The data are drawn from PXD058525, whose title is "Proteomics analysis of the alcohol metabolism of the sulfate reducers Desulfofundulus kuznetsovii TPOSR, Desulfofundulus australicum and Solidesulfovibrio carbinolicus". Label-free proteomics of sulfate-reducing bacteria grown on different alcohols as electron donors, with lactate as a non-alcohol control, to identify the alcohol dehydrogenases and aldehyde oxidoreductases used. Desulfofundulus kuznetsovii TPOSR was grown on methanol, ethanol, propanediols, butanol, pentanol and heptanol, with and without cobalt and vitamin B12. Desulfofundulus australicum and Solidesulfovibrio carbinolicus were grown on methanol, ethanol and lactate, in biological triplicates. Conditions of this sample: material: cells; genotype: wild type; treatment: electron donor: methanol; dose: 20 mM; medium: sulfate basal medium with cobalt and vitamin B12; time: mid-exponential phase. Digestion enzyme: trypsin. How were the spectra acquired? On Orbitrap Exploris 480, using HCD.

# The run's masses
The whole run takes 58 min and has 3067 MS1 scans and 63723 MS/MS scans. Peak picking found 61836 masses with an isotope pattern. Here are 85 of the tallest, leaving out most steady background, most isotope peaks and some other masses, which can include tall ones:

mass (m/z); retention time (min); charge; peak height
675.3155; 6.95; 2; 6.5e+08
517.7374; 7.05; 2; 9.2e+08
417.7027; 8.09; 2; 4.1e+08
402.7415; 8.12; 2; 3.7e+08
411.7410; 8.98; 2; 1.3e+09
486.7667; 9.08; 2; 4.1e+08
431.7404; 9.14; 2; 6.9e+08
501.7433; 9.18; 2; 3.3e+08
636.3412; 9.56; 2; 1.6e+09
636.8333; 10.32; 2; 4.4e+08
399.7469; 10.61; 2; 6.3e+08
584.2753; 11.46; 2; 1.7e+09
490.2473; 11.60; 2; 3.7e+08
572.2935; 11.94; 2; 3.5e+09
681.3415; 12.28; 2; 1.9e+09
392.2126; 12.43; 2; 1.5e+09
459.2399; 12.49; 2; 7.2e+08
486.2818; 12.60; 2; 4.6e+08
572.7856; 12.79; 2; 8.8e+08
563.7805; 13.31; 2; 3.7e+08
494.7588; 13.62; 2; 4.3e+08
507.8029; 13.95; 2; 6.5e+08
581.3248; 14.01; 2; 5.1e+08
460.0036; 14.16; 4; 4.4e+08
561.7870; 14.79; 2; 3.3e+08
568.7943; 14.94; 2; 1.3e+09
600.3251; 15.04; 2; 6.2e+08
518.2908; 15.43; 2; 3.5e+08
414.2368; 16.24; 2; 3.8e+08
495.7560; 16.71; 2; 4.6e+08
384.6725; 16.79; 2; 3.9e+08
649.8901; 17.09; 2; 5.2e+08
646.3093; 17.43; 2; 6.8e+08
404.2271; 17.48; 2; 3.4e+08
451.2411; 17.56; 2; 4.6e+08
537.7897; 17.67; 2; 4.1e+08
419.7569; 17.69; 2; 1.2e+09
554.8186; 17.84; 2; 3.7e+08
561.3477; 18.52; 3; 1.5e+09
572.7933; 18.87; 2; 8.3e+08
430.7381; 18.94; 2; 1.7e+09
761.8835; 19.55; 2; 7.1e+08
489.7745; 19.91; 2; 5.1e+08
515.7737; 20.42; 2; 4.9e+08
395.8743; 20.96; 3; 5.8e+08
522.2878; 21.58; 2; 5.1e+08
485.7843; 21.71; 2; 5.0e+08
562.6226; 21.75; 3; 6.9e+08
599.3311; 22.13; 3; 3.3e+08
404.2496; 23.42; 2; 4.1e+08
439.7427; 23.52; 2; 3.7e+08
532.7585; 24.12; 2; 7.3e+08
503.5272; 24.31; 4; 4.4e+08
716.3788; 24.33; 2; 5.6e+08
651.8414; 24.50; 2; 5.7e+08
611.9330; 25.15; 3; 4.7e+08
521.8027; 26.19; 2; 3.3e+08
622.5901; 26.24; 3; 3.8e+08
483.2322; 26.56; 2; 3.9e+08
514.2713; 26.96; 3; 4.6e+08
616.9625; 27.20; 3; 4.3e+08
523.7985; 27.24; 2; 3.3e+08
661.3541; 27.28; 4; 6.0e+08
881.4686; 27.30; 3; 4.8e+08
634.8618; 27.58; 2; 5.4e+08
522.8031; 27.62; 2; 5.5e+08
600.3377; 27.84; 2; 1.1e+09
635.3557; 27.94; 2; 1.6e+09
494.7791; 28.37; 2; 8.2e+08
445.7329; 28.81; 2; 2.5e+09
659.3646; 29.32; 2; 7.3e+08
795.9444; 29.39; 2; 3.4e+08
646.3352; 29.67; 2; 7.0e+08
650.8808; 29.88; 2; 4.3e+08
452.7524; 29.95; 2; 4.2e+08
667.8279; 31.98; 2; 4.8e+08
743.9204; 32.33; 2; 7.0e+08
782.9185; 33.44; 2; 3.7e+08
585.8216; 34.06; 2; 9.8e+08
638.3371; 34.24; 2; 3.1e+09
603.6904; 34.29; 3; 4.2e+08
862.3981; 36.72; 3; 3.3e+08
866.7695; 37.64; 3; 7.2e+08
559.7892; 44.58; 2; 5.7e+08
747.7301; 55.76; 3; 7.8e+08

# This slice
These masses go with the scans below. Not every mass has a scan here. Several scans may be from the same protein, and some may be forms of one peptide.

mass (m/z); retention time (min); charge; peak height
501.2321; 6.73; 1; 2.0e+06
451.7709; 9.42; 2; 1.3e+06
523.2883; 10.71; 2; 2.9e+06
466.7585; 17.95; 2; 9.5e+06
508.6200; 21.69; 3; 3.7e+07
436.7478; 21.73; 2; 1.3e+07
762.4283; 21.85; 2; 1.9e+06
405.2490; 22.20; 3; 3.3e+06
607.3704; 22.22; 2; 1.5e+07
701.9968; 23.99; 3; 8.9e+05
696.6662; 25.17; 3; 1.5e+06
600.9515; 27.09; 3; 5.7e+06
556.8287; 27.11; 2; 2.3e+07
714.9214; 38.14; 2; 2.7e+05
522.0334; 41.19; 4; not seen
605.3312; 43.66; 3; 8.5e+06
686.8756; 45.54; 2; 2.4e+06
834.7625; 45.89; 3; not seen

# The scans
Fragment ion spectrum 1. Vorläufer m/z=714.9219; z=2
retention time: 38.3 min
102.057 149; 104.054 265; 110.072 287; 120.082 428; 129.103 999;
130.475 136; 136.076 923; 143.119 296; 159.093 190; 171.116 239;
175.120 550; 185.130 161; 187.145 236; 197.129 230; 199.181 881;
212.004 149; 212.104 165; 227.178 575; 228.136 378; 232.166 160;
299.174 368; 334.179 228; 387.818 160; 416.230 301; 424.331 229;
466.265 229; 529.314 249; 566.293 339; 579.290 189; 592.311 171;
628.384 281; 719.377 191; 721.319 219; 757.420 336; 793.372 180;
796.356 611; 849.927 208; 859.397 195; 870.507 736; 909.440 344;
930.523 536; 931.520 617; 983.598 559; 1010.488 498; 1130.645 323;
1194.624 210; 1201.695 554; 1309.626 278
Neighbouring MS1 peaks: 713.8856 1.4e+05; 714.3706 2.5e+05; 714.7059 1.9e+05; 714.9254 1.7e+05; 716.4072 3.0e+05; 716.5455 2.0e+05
Fragment ions:
y1 +R: 175.120
y4 +PSG: 416.230
y5 +L: 529.314
y6 +V: 628.384
y7 +E: 757.420
y8 +I: 870.507
y9 +I: 983.598
y10 +F: 1130.645
y11 +A: 1201.695
b2 +VQ: 228.136
b3 +A: 299.174
imm. E: 102.057
imm. F: 120.082
Hits:
1. VQAFIIEVLPSGR | 0.99
Probably mixed in: LLASFDGKDAITLDDIYDR, 3+, precursor 714.37. Ions: b2 227.178, y4 566.293, y6 796.356, y7 909.440, y8 1010.488

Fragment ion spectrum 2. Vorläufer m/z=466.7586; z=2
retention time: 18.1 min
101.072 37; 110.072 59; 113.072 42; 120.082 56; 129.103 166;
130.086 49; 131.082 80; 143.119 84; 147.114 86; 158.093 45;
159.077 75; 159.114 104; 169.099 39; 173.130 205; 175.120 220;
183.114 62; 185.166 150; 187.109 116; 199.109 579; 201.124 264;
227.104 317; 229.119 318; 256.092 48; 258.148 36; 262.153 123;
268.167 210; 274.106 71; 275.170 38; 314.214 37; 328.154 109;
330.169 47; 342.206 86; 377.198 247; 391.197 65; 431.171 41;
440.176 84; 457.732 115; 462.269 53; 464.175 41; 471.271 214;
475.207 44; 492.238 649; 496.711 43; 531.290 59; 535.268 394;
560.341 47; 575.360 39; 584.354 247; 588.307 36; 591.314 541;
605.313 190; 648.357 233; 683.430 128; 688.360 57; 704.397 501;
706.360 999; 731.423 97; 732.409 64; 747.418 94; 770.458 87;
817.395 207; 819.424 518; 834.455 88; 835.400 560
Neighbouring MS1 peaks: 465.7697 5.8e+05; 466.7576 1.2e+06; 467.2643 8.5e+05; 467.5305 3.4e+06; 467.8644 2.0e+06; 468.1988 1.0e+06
Fragment ions:
y1 +R: 175.120
y2 +S: 262.153
y3 +E: 391.197
y4 +T: 492.238
y5 +V: 591.314
y6 +I: 704.397
y7 +D: 819.424
b2 +ID: 229.119
b3 +I: 342.206
y1-NH3: 158.093
a2: 201.124
VTE internal: 330.169
Hits:
1. IDIVTESR | 0.99

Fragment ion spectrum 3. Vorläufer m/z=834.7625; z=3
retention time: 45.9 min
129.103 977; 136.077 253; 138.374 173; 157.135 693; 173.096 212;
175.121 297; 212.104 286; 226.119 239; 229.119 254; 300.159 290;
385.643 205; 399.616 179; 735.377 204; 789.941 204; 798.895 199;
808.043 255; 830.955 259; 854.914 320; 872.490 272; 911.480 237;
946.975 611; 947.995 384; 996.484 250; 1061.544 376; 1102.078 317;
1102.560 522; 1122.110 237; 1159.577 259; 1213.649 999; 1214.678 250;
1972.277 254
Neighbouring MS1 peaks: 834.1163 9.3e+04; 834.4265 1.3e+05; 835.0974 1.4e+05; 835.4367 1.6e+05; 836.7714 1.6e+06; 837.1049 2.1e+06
Fragment ions:
y1 +R: 175.121
y8: 872.490
y15++: 854.914
y16++ +L: 911.480
y17++ +A: 946.975
y20++ +PNV: 1102.078
y21++ +D: 1159.577
b3 +AID: 300.159
a2: 157.135
Hits:
1. AIDPNVALEDEMGFKLAVEDLGR | 0.90

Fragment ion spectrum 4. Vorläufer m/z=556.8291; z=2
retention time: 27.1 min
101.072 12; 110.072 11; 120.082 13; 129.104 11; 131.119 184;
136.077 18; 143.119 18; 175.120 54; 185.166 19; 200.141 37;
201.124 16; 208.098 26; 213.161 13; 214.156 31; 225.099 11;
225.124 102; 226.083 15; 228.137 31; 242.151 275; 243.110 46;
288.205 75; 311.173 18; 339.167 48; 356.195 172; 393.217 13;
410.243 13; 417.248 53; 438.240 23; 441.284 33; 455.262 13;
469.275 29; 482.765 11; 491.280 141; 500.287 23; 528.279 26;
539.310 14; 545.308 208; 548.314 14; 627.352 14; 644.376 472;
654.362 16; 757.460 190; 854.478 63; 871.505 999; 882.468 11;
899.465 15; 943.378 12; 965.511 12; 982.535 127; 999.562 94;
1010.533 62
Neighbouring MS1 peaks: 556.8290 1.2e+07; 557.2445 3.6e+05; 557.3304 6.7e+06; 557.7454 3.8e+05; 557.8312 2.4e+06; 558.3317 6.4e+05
Fragment ions:
y1 +R: 175.120
y2 +L: 288.205
y3 +E: 417.248
y4 +Q: 545.308
y5 +V: 644.376
y6 +I: 757.460
y7 +N: 871.505
y8 +Q: 999.562
y8++: 500.287
b2 +IQ: 242.151
b3 +N: 356.195
b4 +I: 469.275
y4-NH3: 528.279
y5-NH3: 627.352
y7-NH3: 854.478
y8-NH3: 982.535
y8-H2O++: 491.280
b2-NH3: 225.124
b3-NH3: 339.167
a2: 214.156
a4: 441.284
parent-NH3++: 548.314
IV-CO internal: 185.166
NI-CO internal: 200.141
IV internal: 213.161
NI internal: 228.137
QN internal: 243.110
QNIV internal: 455.262
imm. Q: 101.072
Hits:
1. IQNIVQELR | 0.99

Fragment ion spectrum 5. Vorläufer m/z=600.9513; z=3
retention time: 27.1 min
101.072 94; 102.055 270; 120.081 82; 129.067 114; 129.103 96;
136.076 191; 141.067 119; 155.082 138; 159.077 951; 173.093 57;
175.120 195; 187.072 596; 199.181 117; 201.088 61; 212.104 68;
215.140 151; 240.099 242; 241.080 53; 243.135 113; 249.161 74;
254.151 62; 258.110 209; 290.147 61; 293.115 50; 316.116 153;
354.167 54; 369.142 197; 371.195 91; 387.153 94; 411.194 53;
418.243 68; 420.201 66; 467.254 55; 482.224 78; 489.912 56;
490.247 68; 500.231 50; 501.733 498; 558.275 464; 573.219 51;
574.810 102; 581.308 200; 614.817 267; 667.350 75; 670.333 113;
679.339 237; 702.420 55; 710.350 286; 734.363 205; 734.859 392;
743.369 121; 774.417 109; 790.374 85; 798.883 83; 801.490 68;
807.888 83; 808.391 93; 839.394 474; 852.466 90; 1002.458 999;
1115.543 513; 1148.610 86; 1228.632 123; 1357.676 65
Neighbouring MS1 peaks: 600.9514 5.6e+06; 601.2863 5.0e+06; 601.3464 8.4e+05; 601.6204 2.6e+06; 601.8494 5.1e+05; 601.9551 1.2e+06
Fragment ions:
y1 +R: 175.120
y2 +D: 290.147
y3 +K: 418.243
y4 +Y: 581.308
y5 +E: 710.350
y6 +E: 839.394
y6++: 420.201
y7 +Y: 1002.458
y7++: 501.733
y8 +I: 1115.543
y8++: 558.275
y9 +I: 1228.632
y9++: 614.817
y10 +E: 1357.676
y10++: 679.339
y11++ +Q: 743.369
y12++ +E: 807.888
b2 +DA: 187.072
b3 +E: 316.116
b5 +QE: 573.219
y6-H2O++: 411.194
y10-H2O++: 670.333
y11-H2O++: 734.363
y11-NH3++: 734.859
y12-H2O++: 798.883
a2: 159.077
AE-CO internal: 173.093
AE internal: 201.088
EI-CO internal: 215.140
EQ-H2O internal: 240.099
EI internal: 243.135
EQ internal: 258.110
YE internal: 293.115
EQE-H2O internal: 369.142
QEI internal: 371.195
EQE internal: 387.153
imm. Q: 101.072
imm. E: 102.055
imm. Y: 136.076
y12++ isotope: 808.391
Hits:
1. DAEQEIIYEEYKDR | 0.99

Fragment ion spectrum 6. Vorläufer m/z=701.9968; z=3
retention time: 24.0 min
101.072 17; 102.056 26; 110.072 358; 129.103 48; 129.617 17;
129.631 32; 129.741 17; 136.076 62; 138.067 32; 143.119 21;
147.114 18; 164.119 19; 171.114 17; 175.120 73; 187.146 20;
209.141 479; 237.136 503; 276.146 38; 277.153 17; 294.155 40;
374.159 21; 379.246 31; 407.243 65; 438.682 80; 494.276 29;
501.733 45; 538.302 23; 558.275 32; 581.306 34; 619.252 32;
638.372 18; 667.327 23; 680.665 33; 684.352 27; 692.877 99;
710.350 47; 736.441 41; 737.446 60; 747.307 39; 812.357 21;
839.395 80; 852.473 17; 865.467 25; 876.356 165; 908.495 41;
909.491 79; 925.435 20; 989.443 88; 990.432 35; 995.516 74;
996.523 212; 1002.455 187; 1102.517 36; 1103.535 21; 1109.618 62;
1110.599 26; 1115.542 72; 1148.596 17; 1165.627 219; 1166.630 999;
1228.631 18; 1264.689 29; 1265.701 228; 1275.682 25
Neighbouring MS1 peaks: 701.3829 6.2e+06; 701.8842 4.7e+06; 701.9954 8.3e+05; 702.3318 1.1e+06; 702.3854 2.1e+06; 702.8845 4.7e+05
Against scan 5, this peptide measures about 303.14 Da heavier. Shared peaks include that scan's y4, y5, y6, y7, y7++, y8, y8++ and y9. Shifted by that mass: scan 5's b3 to 619.252 (b5 here), b5 to 876.356 (b7 here).
Fragment ions:
y1 +R: 175.120
y4 +YKD: 581.306
y5 +E: 710.350
y6 +E: 839.395
y7 +Y: 1002.455
y7++: 501.733
y8 +I: 1115.542
y8++: 558.275
y9 +I: 1228.631
b5: 619.252
b6 +Q: 747.307
b6++: 374.159
b7 +E: 876.356
b7++: 438.682
b8 +I: 989.443
b9 +I: 1102.517
b7-CH4SO: 812.357
b8-CH4SO: 925.435
a2: 276.146
parent-CH4SO+++: 680.665
imm. Q: 101.072
imm. E: 102.056
imm. Y: 136.076
Hits:
1. M(ox)RDAEQEIIYEEYKDR | 0.99
Probably mixed in: HVGLSGDVVYTVR, 2+, precursor 701.38. Ions: b2 237.136, b3 294.155, b4 407.243, b5 494.276, y4 538.302, y6 736.441, y9 995.516, y11 1165.627, y12 1264.689

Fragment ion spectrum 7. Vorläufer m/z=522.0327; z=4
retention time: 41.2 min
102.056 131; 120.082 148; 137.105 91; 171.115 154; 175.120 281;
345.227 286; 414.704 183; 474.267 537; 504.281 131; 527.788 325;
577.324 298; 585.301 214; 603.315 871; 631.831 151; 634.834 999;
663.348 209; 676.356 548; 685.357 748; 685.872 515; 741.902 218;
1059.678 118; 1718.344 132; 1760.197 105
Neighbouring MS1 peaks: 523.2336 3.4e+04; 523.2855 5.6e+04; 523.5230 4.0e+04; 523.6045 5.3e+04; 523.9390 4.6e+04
Fragment ions:
y1 +R: 175.120
y3 +AV: 345.227
y4 +E: 474.267
y5 +E: 603.315
b7++: 414.704
b9++ +LL: 527.788
b10++ +V: 577.324
b11++ +D: 634.834
b12++ +T: 685.357
b13++ +L: 741.902
y5-H2O: 585.301
b12-H2O++: 676.356
GI internal: 171.115
imm. E: 102.056
Hits:
1. DRGIDRDLLVDTLEEAVR | 0.99

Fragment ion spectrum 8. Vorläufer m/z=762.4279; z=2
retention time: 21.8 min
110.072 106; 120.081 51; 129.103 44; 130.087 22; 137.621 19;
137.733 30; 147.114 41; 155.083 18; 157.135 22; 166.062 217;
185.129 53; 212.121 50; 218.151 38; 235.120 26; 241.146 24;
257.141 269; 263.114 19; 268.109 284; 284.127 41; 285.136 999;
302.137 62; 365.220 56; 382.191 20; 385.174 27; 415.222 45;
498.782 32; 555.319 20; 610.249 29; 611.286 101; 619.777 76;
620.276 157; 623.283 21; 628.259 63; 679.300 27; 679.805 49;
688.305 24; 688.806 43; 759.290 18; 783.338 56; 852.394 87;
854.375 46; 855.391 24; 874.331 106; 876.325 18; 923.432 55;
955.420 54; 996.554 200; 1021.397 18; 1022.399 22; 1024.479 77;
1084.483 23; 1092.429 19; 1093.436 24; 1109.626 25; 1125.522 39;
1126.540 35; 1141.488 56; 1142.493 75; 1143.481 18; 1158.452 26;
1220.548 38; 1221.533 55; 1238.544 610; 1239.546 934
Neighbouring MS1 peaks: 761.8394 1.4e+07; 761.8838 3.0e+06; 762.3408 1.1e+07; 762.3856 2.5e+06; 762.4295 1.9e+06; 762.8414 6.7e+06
Fragment ions:
y8: 996.554
y8++: 498.782
y9 +L: 1109.626
y9++: 555.319
b3 +TEA: 302.137
b4 +L: 415.222
b3-H2O: 284.127
Hits:
1. TEALLPKEEQIPR | 0.90
Probably mixed in: FHPGETAGDMDFAK, 2+, precursor 761.84. Ions: y1 147.114, y2 218.151, b2 285.136, y3 365.220, b3 382.191, y5 611.286, y7 783.338, y8 854.375, y9 955.420, y11 1141.488, b11 1158.452, y12 1238.544

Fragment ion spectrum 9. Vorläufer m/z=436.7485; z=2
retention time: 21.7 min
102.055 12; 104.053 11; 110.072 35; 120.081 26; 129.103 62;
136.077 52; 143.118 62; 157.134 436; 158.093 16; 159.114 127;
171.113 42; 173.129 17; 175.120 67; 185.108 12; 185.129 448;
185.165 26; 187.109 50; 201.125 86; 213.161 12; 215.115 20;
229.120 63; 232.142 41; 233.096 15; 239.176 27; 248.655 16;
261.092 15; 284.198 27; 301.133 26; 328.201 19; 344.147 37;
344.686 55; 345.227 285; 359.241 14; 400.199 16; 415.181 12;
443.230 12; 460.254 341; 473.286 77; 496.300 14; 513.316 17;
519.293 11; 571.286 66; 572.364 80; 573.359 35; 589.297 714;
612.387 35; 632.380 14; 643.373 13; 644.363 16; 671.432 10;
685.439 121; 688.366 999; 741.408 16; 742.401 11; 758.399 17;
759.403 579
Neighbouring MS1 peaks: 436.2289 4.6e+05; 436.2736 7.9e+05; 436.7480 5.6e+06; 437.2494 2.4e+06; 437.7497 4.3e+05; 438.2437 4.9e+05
Fragment ions:
y1 +R: 175.120
y2 +G: 232.142
y3 +L: 345.227
y4 +D: 460.254
y5 +E: 589.297
y6 +V: 688.366
y6++: 344.686
y7 +A: 759.403
b2 +LA: 185.129
b3 +V: 284.198
y1-NH3: 158.093
y2-NH3: 215.115
y3-NH3: 328.201
y4-NH3: 443.230
y5-H2O: 571.286
a2: 157.134
AV-CO internal: 143.118
AV internal: 171.113
VE-CO internal: 201.125
VE internal: 229.120
VED internal: 344.147
AVED internal: 415.181
imm. E: 102.055
Hits:
1. LAVEDLGR | 0.99

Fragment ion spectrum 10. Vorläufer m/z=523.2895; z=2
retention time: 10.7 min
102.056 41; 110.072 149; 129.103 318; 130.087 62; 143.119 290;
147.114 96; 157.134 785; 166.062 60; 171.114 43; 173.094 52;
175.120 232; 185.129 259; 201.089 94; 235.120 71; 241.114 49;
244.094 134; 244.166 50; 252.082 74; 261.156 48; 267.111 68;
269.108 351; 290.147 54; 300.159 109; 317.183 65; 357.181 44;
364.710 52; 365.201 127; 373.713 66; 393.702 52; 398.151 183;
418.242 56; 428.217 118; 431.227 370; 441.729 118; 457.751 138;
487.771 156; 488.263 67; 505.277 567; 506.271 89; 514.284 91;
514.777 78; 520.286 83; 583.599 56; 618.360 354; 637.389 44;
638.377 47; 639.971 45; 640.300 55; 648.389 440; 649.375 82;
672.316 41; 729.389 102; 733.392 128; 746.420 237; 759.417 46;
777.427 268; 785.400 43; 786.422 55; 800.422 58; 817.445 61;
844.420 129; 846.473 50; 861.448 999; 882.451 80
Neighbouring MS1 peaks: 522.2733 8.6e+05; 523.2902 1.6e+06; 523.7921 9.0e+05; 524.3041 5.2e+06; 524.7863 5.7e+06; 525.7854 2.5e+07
Fragment ions:
y1 +R: 175.120
y2 +D: 290.147
y3 +K: 418.242
y4 +S: 505.277
y5 +I: 618.360
y6 +Q: 746.420
y6++: 373.713
y7 +D: 861.448
y7++: 431.227
y8++ +I: 487.771
b2 +AI: 185.129
b3 +D: 300.159
b4 +Q: 428.217
y6-NH3: 729.389
y6-H2O++: 364.710
y6-NH3++: 365.201
y7-NH3: 844.420
a2: 157.134
parent-H2O++: 514.284
parent-NH3++: 514.777
DQ internal: 244.094
IDQ internal: 357.181
Hits:
1. AIDQISKDR | 0.99

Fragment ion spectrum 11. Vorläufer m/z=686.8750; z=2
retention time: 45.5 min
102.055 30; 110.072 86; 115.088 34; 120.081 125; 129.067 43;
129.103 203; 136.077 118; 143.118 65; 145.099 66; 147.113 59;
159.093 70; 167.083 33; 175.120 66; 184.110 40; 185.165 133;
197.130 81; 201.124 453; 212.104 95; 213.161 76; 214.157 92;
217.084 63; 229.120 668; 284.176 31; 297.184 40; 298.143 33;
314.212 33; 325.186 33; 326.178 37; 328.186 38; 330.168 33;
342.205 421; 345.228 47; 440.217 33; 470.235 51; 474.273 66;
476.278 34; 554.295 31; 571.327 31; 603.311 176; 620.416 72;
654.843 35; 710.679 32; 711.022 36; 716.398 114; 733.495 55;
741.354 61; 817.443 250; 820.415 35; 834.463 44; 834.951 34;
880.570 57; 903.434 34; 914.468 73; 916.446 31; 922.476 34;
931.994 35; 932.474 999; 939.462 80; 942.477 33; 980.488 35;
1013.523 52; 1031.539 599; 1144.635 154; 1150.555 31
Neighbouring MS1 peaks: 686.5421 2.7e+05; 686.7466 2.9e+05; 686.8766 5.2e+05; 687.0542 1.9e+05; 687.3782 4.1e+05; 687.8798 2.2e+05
Against scan 7, the neutral mass is about 712.37 Da lighter. The peaks in common include scan 7's y1, y3, y4 and y5.
Fragment ions:
y1 +R: 175.120
y3 +AV: 345.228
y4 +E: 474.273
y5 +E: 603.311
y6 +L: 716.398
y7 +T: 817.443
y8 +D: 932.474
y9 +V: 1031.539
y10 +L: 1144.635
b2 +DL: 229.120
b3 +L: 342.205
y8-H2O: 914.468
y9-H2O: 1013.523
a2: 201.124
a3: 314.212
LV-CO internal: 185.165
LV internal: 213.161
DT internal: 217.084
DTL internal: 330.168
imm. E: 102.055
Hits:
1. DLLVDTLEEAVR | 0.99

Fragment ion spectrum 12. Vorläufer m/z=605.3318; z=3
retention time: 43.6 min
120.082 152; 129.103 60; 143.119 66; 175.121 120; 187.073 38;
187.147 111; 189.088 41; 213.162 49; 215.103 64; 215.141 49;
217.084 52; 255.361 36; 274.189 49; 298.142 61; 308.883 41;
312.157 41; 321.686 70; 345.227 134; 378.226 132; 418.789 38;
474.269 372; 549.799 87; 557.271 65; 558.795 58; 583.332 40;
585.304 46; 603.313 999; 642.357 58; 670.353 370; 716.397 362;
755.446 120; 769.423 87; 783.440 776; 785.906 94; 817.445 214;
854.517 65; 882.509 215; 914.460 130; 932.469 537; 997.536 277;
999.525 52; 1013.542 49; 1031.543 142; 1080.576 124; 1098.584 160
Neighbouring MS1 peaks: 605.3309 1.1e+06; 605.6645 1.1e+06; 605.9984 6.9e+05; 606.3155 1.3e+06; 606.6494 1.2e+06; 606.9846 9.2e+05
Compared with scan 7, this peptide measures about 271.13 Da lighter. Shared peaks include scan 7's y1, y3, y4 and y5. Moved by the same mass, divided by the ion's charge: that scan's b12++ to 549.799 (b10++ here).
Fragment ions:
y1 +R: 175.121
y2 +V: 274.189
y3 +A: 345.227
y4 +E: 474.269
y5 +E: 603.313
y6 +L: 716.397
y7 +T: 817.445
y8 +D: 932.469
y9 +V: 1031.543
b5: 557.271
b6 +L: 670.353
b7 +L: 783.440
b8 +V: 882.509
b9 +D: 997.536
b10 +T: 1098.584
b10++: 549.799
y5-H2O: 585.304
y8-H2O: 914.460
b10-H2O: 1080.576
a2: 143.119
a6: 642.357
a7: 755.446
a8: 854.517
TL-CO internal: 187.147
DT-CO internal: 189.088
LV internal: 213.162
VD internal: 215.103
TL internal: 215.141
DT internal: 217.084
Hits:
1. GIDRDLLVDTLEEAVR | 0.99

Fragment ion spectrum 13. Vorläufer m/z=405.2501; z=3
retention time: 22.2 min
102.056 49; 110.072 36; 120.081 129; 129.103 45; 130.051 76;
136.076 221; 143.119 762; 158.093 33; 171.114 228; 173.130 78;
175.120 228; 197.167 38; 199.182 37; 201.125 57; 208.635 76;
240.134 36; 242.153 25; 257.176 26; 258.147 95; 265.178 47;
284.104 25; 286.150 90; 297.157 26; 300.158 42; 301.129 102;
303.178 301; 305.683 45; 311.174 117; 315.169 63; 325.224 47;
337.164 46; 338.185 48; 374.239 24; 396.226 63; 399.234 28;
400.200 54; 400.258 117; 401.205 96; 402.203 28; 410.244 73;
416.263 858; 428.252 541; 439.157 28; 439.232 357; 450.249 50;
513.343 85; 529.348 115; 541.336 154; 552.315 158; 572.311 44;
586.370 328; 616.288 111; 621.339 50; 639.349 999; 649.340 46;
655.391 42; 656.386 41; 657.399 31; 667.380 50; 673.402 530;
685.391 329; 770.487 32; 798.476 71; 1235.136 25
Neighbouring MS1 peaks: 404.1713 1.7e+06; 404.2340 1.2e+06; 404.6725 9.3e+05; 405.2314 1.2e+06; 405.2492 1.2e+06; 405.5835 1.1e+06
Fragment ions:
y1 +R: 175.120
y2 +Q: 303.178
y3 +I: 416.263
y3++: 208.635
y4 +I: 529.348
y4++: 265.178
y5 +G: 586.370
y6 +S: 673.402
b3 +KGE: 315.169
b4 +I: 428.252
b5 +I: 541.336
b7 +SG: 685.391
b8 +I: 798.476
y1-NH3: 158.093
y2-NH3: 286.150
y3-NH3: 399.234
y6-H2O: 655.391
b3-H2O: 297.157
b4-H2O: 410.244
b6-H2O++: 305.683
b7-H2O: 667.380
a4: 400.258
a5: 513.343
a7: 657.399
IS-CO internal: 173.130
IS internal: 201.125
GEI internal: 300.158
imm. E: 102.056
Hits:
1. KGEIISGIIQR | 0.98
Probably mixed in: GLSLTYR, 2+, precursor 405.23. Ions: b2 171.114, b3 258.147, y2 338.185, y3 439.232, y4 552.315, y5 639.349

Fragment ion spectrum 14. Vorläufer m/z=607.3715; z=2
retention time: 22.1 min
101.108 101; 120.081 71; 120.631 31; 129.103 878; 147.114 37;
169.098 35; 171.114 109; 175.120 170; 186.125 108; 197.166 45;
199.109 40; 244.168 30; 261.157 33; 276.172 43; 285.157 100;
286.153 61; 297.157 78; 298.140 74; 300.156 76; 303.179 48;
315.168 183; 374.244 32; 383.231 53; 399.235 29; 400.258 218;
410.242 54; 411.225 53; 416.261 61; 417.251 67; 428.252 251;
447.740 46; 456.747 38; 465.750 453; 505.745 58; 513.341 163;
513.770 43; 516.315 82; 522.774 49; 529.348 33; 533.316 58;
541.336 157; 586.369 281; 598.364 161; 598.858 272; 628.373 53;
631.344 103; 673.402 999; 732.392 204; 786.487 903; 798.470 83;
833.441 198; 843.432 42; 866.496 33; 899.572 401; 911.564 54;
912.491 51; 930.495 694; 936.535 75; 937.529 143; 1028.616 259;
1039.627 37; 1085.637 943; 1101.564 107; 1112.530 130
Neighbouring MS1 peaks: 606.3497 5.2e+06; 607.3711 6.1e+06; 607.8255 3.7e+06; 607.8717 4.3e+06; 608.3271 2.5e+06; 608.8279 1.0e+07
The same neutral mass as scan 13, at another charge and at about the same time. Shared peaks include that scan's b5, b8, y1, y2, y3, y4, y5 and y6.
Fragment ions:
y1 +R: 175.120
y2 +Q: 303.179
y3 +I: 416.261
y4 +I: 529.348
y5 +G: 586.369
y6 +S: 673.402
y7 +I: 786.487
y8 +I: 899.572
y9 +E: 1028.616
y10 +G: 1085.637
b2 +KG: 186.125
b3 +E: 315.168
b4 +I: 428.252
b5 +I: 541.336
b6 +S: 628.373
b8 +GI: 798.470
b9 +I: 911.564
b10 +Q: 1039.627
y2-NH3: 286.153
y3-NH3: 399.235
b2-NH3: 169.098
b3-H2O: 297.157
b3-NH3: 298.140
b4-H2O: 410.242
b4-NH3: 411.225
a1: 101.108
a4: 400.258
a5: 513.341
parent-H2O++: 598.364
parent-NH3++: 598.858
GEI internal: 300.156
Hits:
1. KGEIISGIIQR | 0.99
Probably mixed in: LGNPTTDVLER, 2+, precursor 607.82. Ions: b2 171.114, b3 285.157, y3 417.251, y4 516.315, y5 631.344, y6 732.392, y7 833.441, y8 930.495, y10 1101.564

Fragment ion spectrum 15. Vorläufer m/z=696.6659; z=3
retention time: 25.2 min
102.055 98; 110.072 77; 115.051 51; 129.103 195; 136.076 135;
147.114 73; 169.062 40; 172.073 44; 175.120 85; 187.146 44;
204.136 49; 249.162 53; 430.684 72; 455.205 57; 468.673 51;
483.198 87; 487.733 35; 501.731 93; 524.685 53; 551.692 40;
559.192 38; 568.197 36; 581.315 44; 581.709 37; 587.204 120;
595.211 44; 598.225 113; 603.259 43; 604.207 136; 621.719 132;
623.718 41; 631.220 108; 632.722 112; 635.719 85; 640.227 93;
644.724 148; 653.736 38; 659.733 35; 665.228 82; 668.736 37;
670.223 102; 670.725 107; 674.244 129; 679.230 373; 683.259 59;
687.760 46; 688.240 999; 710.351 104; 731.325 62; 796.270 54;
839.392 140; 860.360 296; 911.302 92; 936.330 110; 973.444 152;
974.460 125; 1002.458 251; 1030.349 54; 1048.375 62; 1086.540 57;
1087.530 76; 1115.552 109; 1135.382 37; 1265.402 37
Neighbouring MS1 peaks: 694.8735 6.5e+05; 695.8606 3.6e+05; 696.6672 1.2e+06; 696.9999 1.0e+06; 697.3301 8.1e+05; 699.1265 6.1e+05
Compared with scan 6, this peptide measures about 15.99 Da lighter. The peaks in common include that scan's y1, y4, y5, y6, y7, y7++ and y8. Shifted by that mass, divided by the ion's charge: that scan's b5 to 603.259, b6 to 731.325, b7 to 860.360, b7++ to 430.684, b8 to 973.444.
Fragment ions:
y1 +R: 175.120
y4 +YKD: 581.315
y5 +E: 710.351
y6 +E: 839.392
y7 +Y: 1002.458
y7++: 501.731
y8 +I: 1115.552
b5: 603.259
b6 +Q: 731.325
b7 +E: 860.360
b7++: 430.684
b8 +I: 973.444
b9 +I: 1086.540
imm. E: 102.055
imm. Y: 136.076
Hits:
1. MRDAEQEIIYEEYKDR | 0.99

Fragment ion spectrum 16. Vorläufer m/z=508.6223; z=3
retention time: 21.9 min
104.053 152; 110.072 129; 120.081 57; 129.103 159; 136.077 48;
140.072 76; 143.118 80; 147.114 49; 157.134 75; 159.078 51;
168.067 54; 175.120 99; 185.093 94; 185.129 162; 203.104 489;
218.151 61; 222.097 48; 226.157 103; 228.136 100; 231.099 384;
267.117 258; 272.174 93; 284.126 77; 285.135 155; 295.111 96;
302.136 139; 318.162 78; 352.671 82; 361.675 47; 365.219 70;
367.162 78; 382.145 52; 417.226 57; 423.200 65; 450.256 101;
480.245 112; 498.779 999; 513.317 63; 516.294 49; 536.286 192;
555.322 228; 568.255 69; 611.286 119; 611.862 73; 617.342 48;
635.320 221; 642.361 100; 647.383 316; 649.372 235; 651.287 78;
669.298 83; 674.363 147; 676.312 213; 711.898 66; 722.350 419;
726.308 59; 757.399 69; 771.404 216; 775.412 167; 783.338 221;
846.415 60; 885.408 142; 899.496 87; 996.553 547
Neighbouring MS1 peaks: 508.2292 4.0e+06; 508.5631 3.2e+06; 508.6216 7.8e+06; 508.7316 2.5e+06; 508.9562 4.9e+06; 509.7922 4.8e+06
Same neutral mass as scan 8, in a different charge state and at about the same time. Recurring here: that scan's b3, y8, y8++ and y9++.
Fragment ions:
y1 +R: 175.120
y2 +P: 272.174
y4 +QI: 513.317
y5 +E: 642.361
y6 +E: 771.404
y7 +K: 899.496
y7++: 450.256
y8 +P: 996.553
y8++: 498.779
y9++ +L: 555.322
y10++ +L: 611.862
y11++ +A: 647.383
y12++ +E: 711.898
b2 +TE: 231.099
b3 +A: 302.136
b3-H2O: 284.126
a2: 203.104
AL-CO internal: 157.134
AL internal: 185.129
PK internal: 226.157
Hits:
1. TEALLPKEEQIPR | 0.99
Probably mixed in: FHPGETAGDMDFAK, 3+, precursor 508.23. Ions: y1 147.114, y2 218.151, b2 285.135, y3 365.219, y4 480.245, b5 568.255, y5 611.286, b6 669.298, y7 783.338

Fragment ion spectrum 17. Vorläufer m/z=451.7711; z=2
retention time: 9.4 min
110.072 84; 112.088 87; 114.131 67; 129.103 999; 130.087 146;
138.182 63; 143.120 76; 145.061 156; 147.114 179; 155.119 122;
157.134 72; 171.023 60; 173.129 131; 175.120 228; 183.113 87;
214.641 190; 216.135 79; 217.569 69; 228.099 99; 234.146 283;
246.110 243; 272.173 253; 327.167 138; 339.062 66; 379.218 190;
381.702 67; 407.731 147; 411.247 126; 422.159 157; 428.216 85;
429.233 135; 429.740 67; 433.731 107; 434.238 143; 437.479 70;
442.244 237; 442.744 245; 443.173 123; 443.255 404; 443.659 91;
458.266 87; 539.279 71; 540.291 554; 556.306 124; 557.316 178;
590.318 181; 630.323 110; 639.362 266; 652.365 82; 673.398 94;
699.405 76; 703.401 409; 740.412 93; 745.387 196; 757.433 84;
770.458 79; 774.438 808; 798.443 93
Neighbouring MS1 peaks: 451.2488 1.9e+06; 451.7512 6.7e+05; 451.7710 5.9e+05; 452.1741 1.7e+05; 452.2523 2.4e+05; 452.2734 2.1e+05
Fragment ions:
y1 +K: 147.114
y2 +S: 234.146
y5 +DQI: 590.318
y6 +I: 703.401
y7 +A: 774.438
b5: 556.306
y1-H2O: 129.103
y1-NH3: 130.087
y2-H2O: 216.135
y4-NH3: 458.266
b2-NH3: 183.113
b5-NH3: 539.279
b6-NH3: 652.365
parent-NH3++: 443.255
AIDQ internal: 428.216
Hits:
1. KAIDQISK | 0.98

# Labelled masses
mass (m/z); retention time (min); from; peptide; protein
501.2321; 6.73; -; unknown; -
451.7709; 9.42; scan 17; KAIDQISK; nusA
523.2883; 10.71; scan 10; AIDQISKDR; nusA
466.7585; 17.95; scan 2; IDIVTESR; nusA
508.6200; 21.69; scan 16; TEALLPKEEQIPR; nusA
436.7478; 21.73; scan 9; LAVEDLGR; nusA
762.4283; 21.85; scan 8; TEALLPKEEQIPR; nusA
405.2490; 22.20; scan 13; KGEIISGIIQR; nusA
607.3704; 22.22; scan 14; KGEIISGIIQR; nusA
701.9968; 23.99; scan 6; M(ox)RDAEQEIIYEEYKDR; nusA
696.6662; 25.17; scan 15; MRDAEQEIIYEEYKDR; nusA
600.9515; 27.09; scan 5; DAEQEIIYEEYKDR; nusA
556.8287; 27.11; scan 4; IQNIVQELR; nusA
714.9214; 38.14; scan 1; VQAFIIEVLPSGR; nusA
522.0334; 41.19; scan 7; DRGIDRDLLVDTLEEAVR; nusA
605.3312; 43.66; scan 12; GIDRDLLVDTLEEAVR; nusA
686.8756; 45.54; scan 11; DLLVDTLEEAVR; nusA
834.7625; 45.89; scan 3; AIDPNVALEDEMGFKLAVEDLGR; nusA

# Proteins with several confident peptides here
- Scans 1, 2, 3, 4, 5, 6, 7, 8, 9, 10, 11, 12, 13, 14, 15, 16 and 17: 14 peptides of Transcription termination/antitermination protein NusA (nusA, A0A4P6HLR2, Solidesulfovibrio carbinolicus). These scans cover residues 6-31, 83-105, 119-145, 158-170, 179-191, 259-267 and 336-343 of its 471 residues.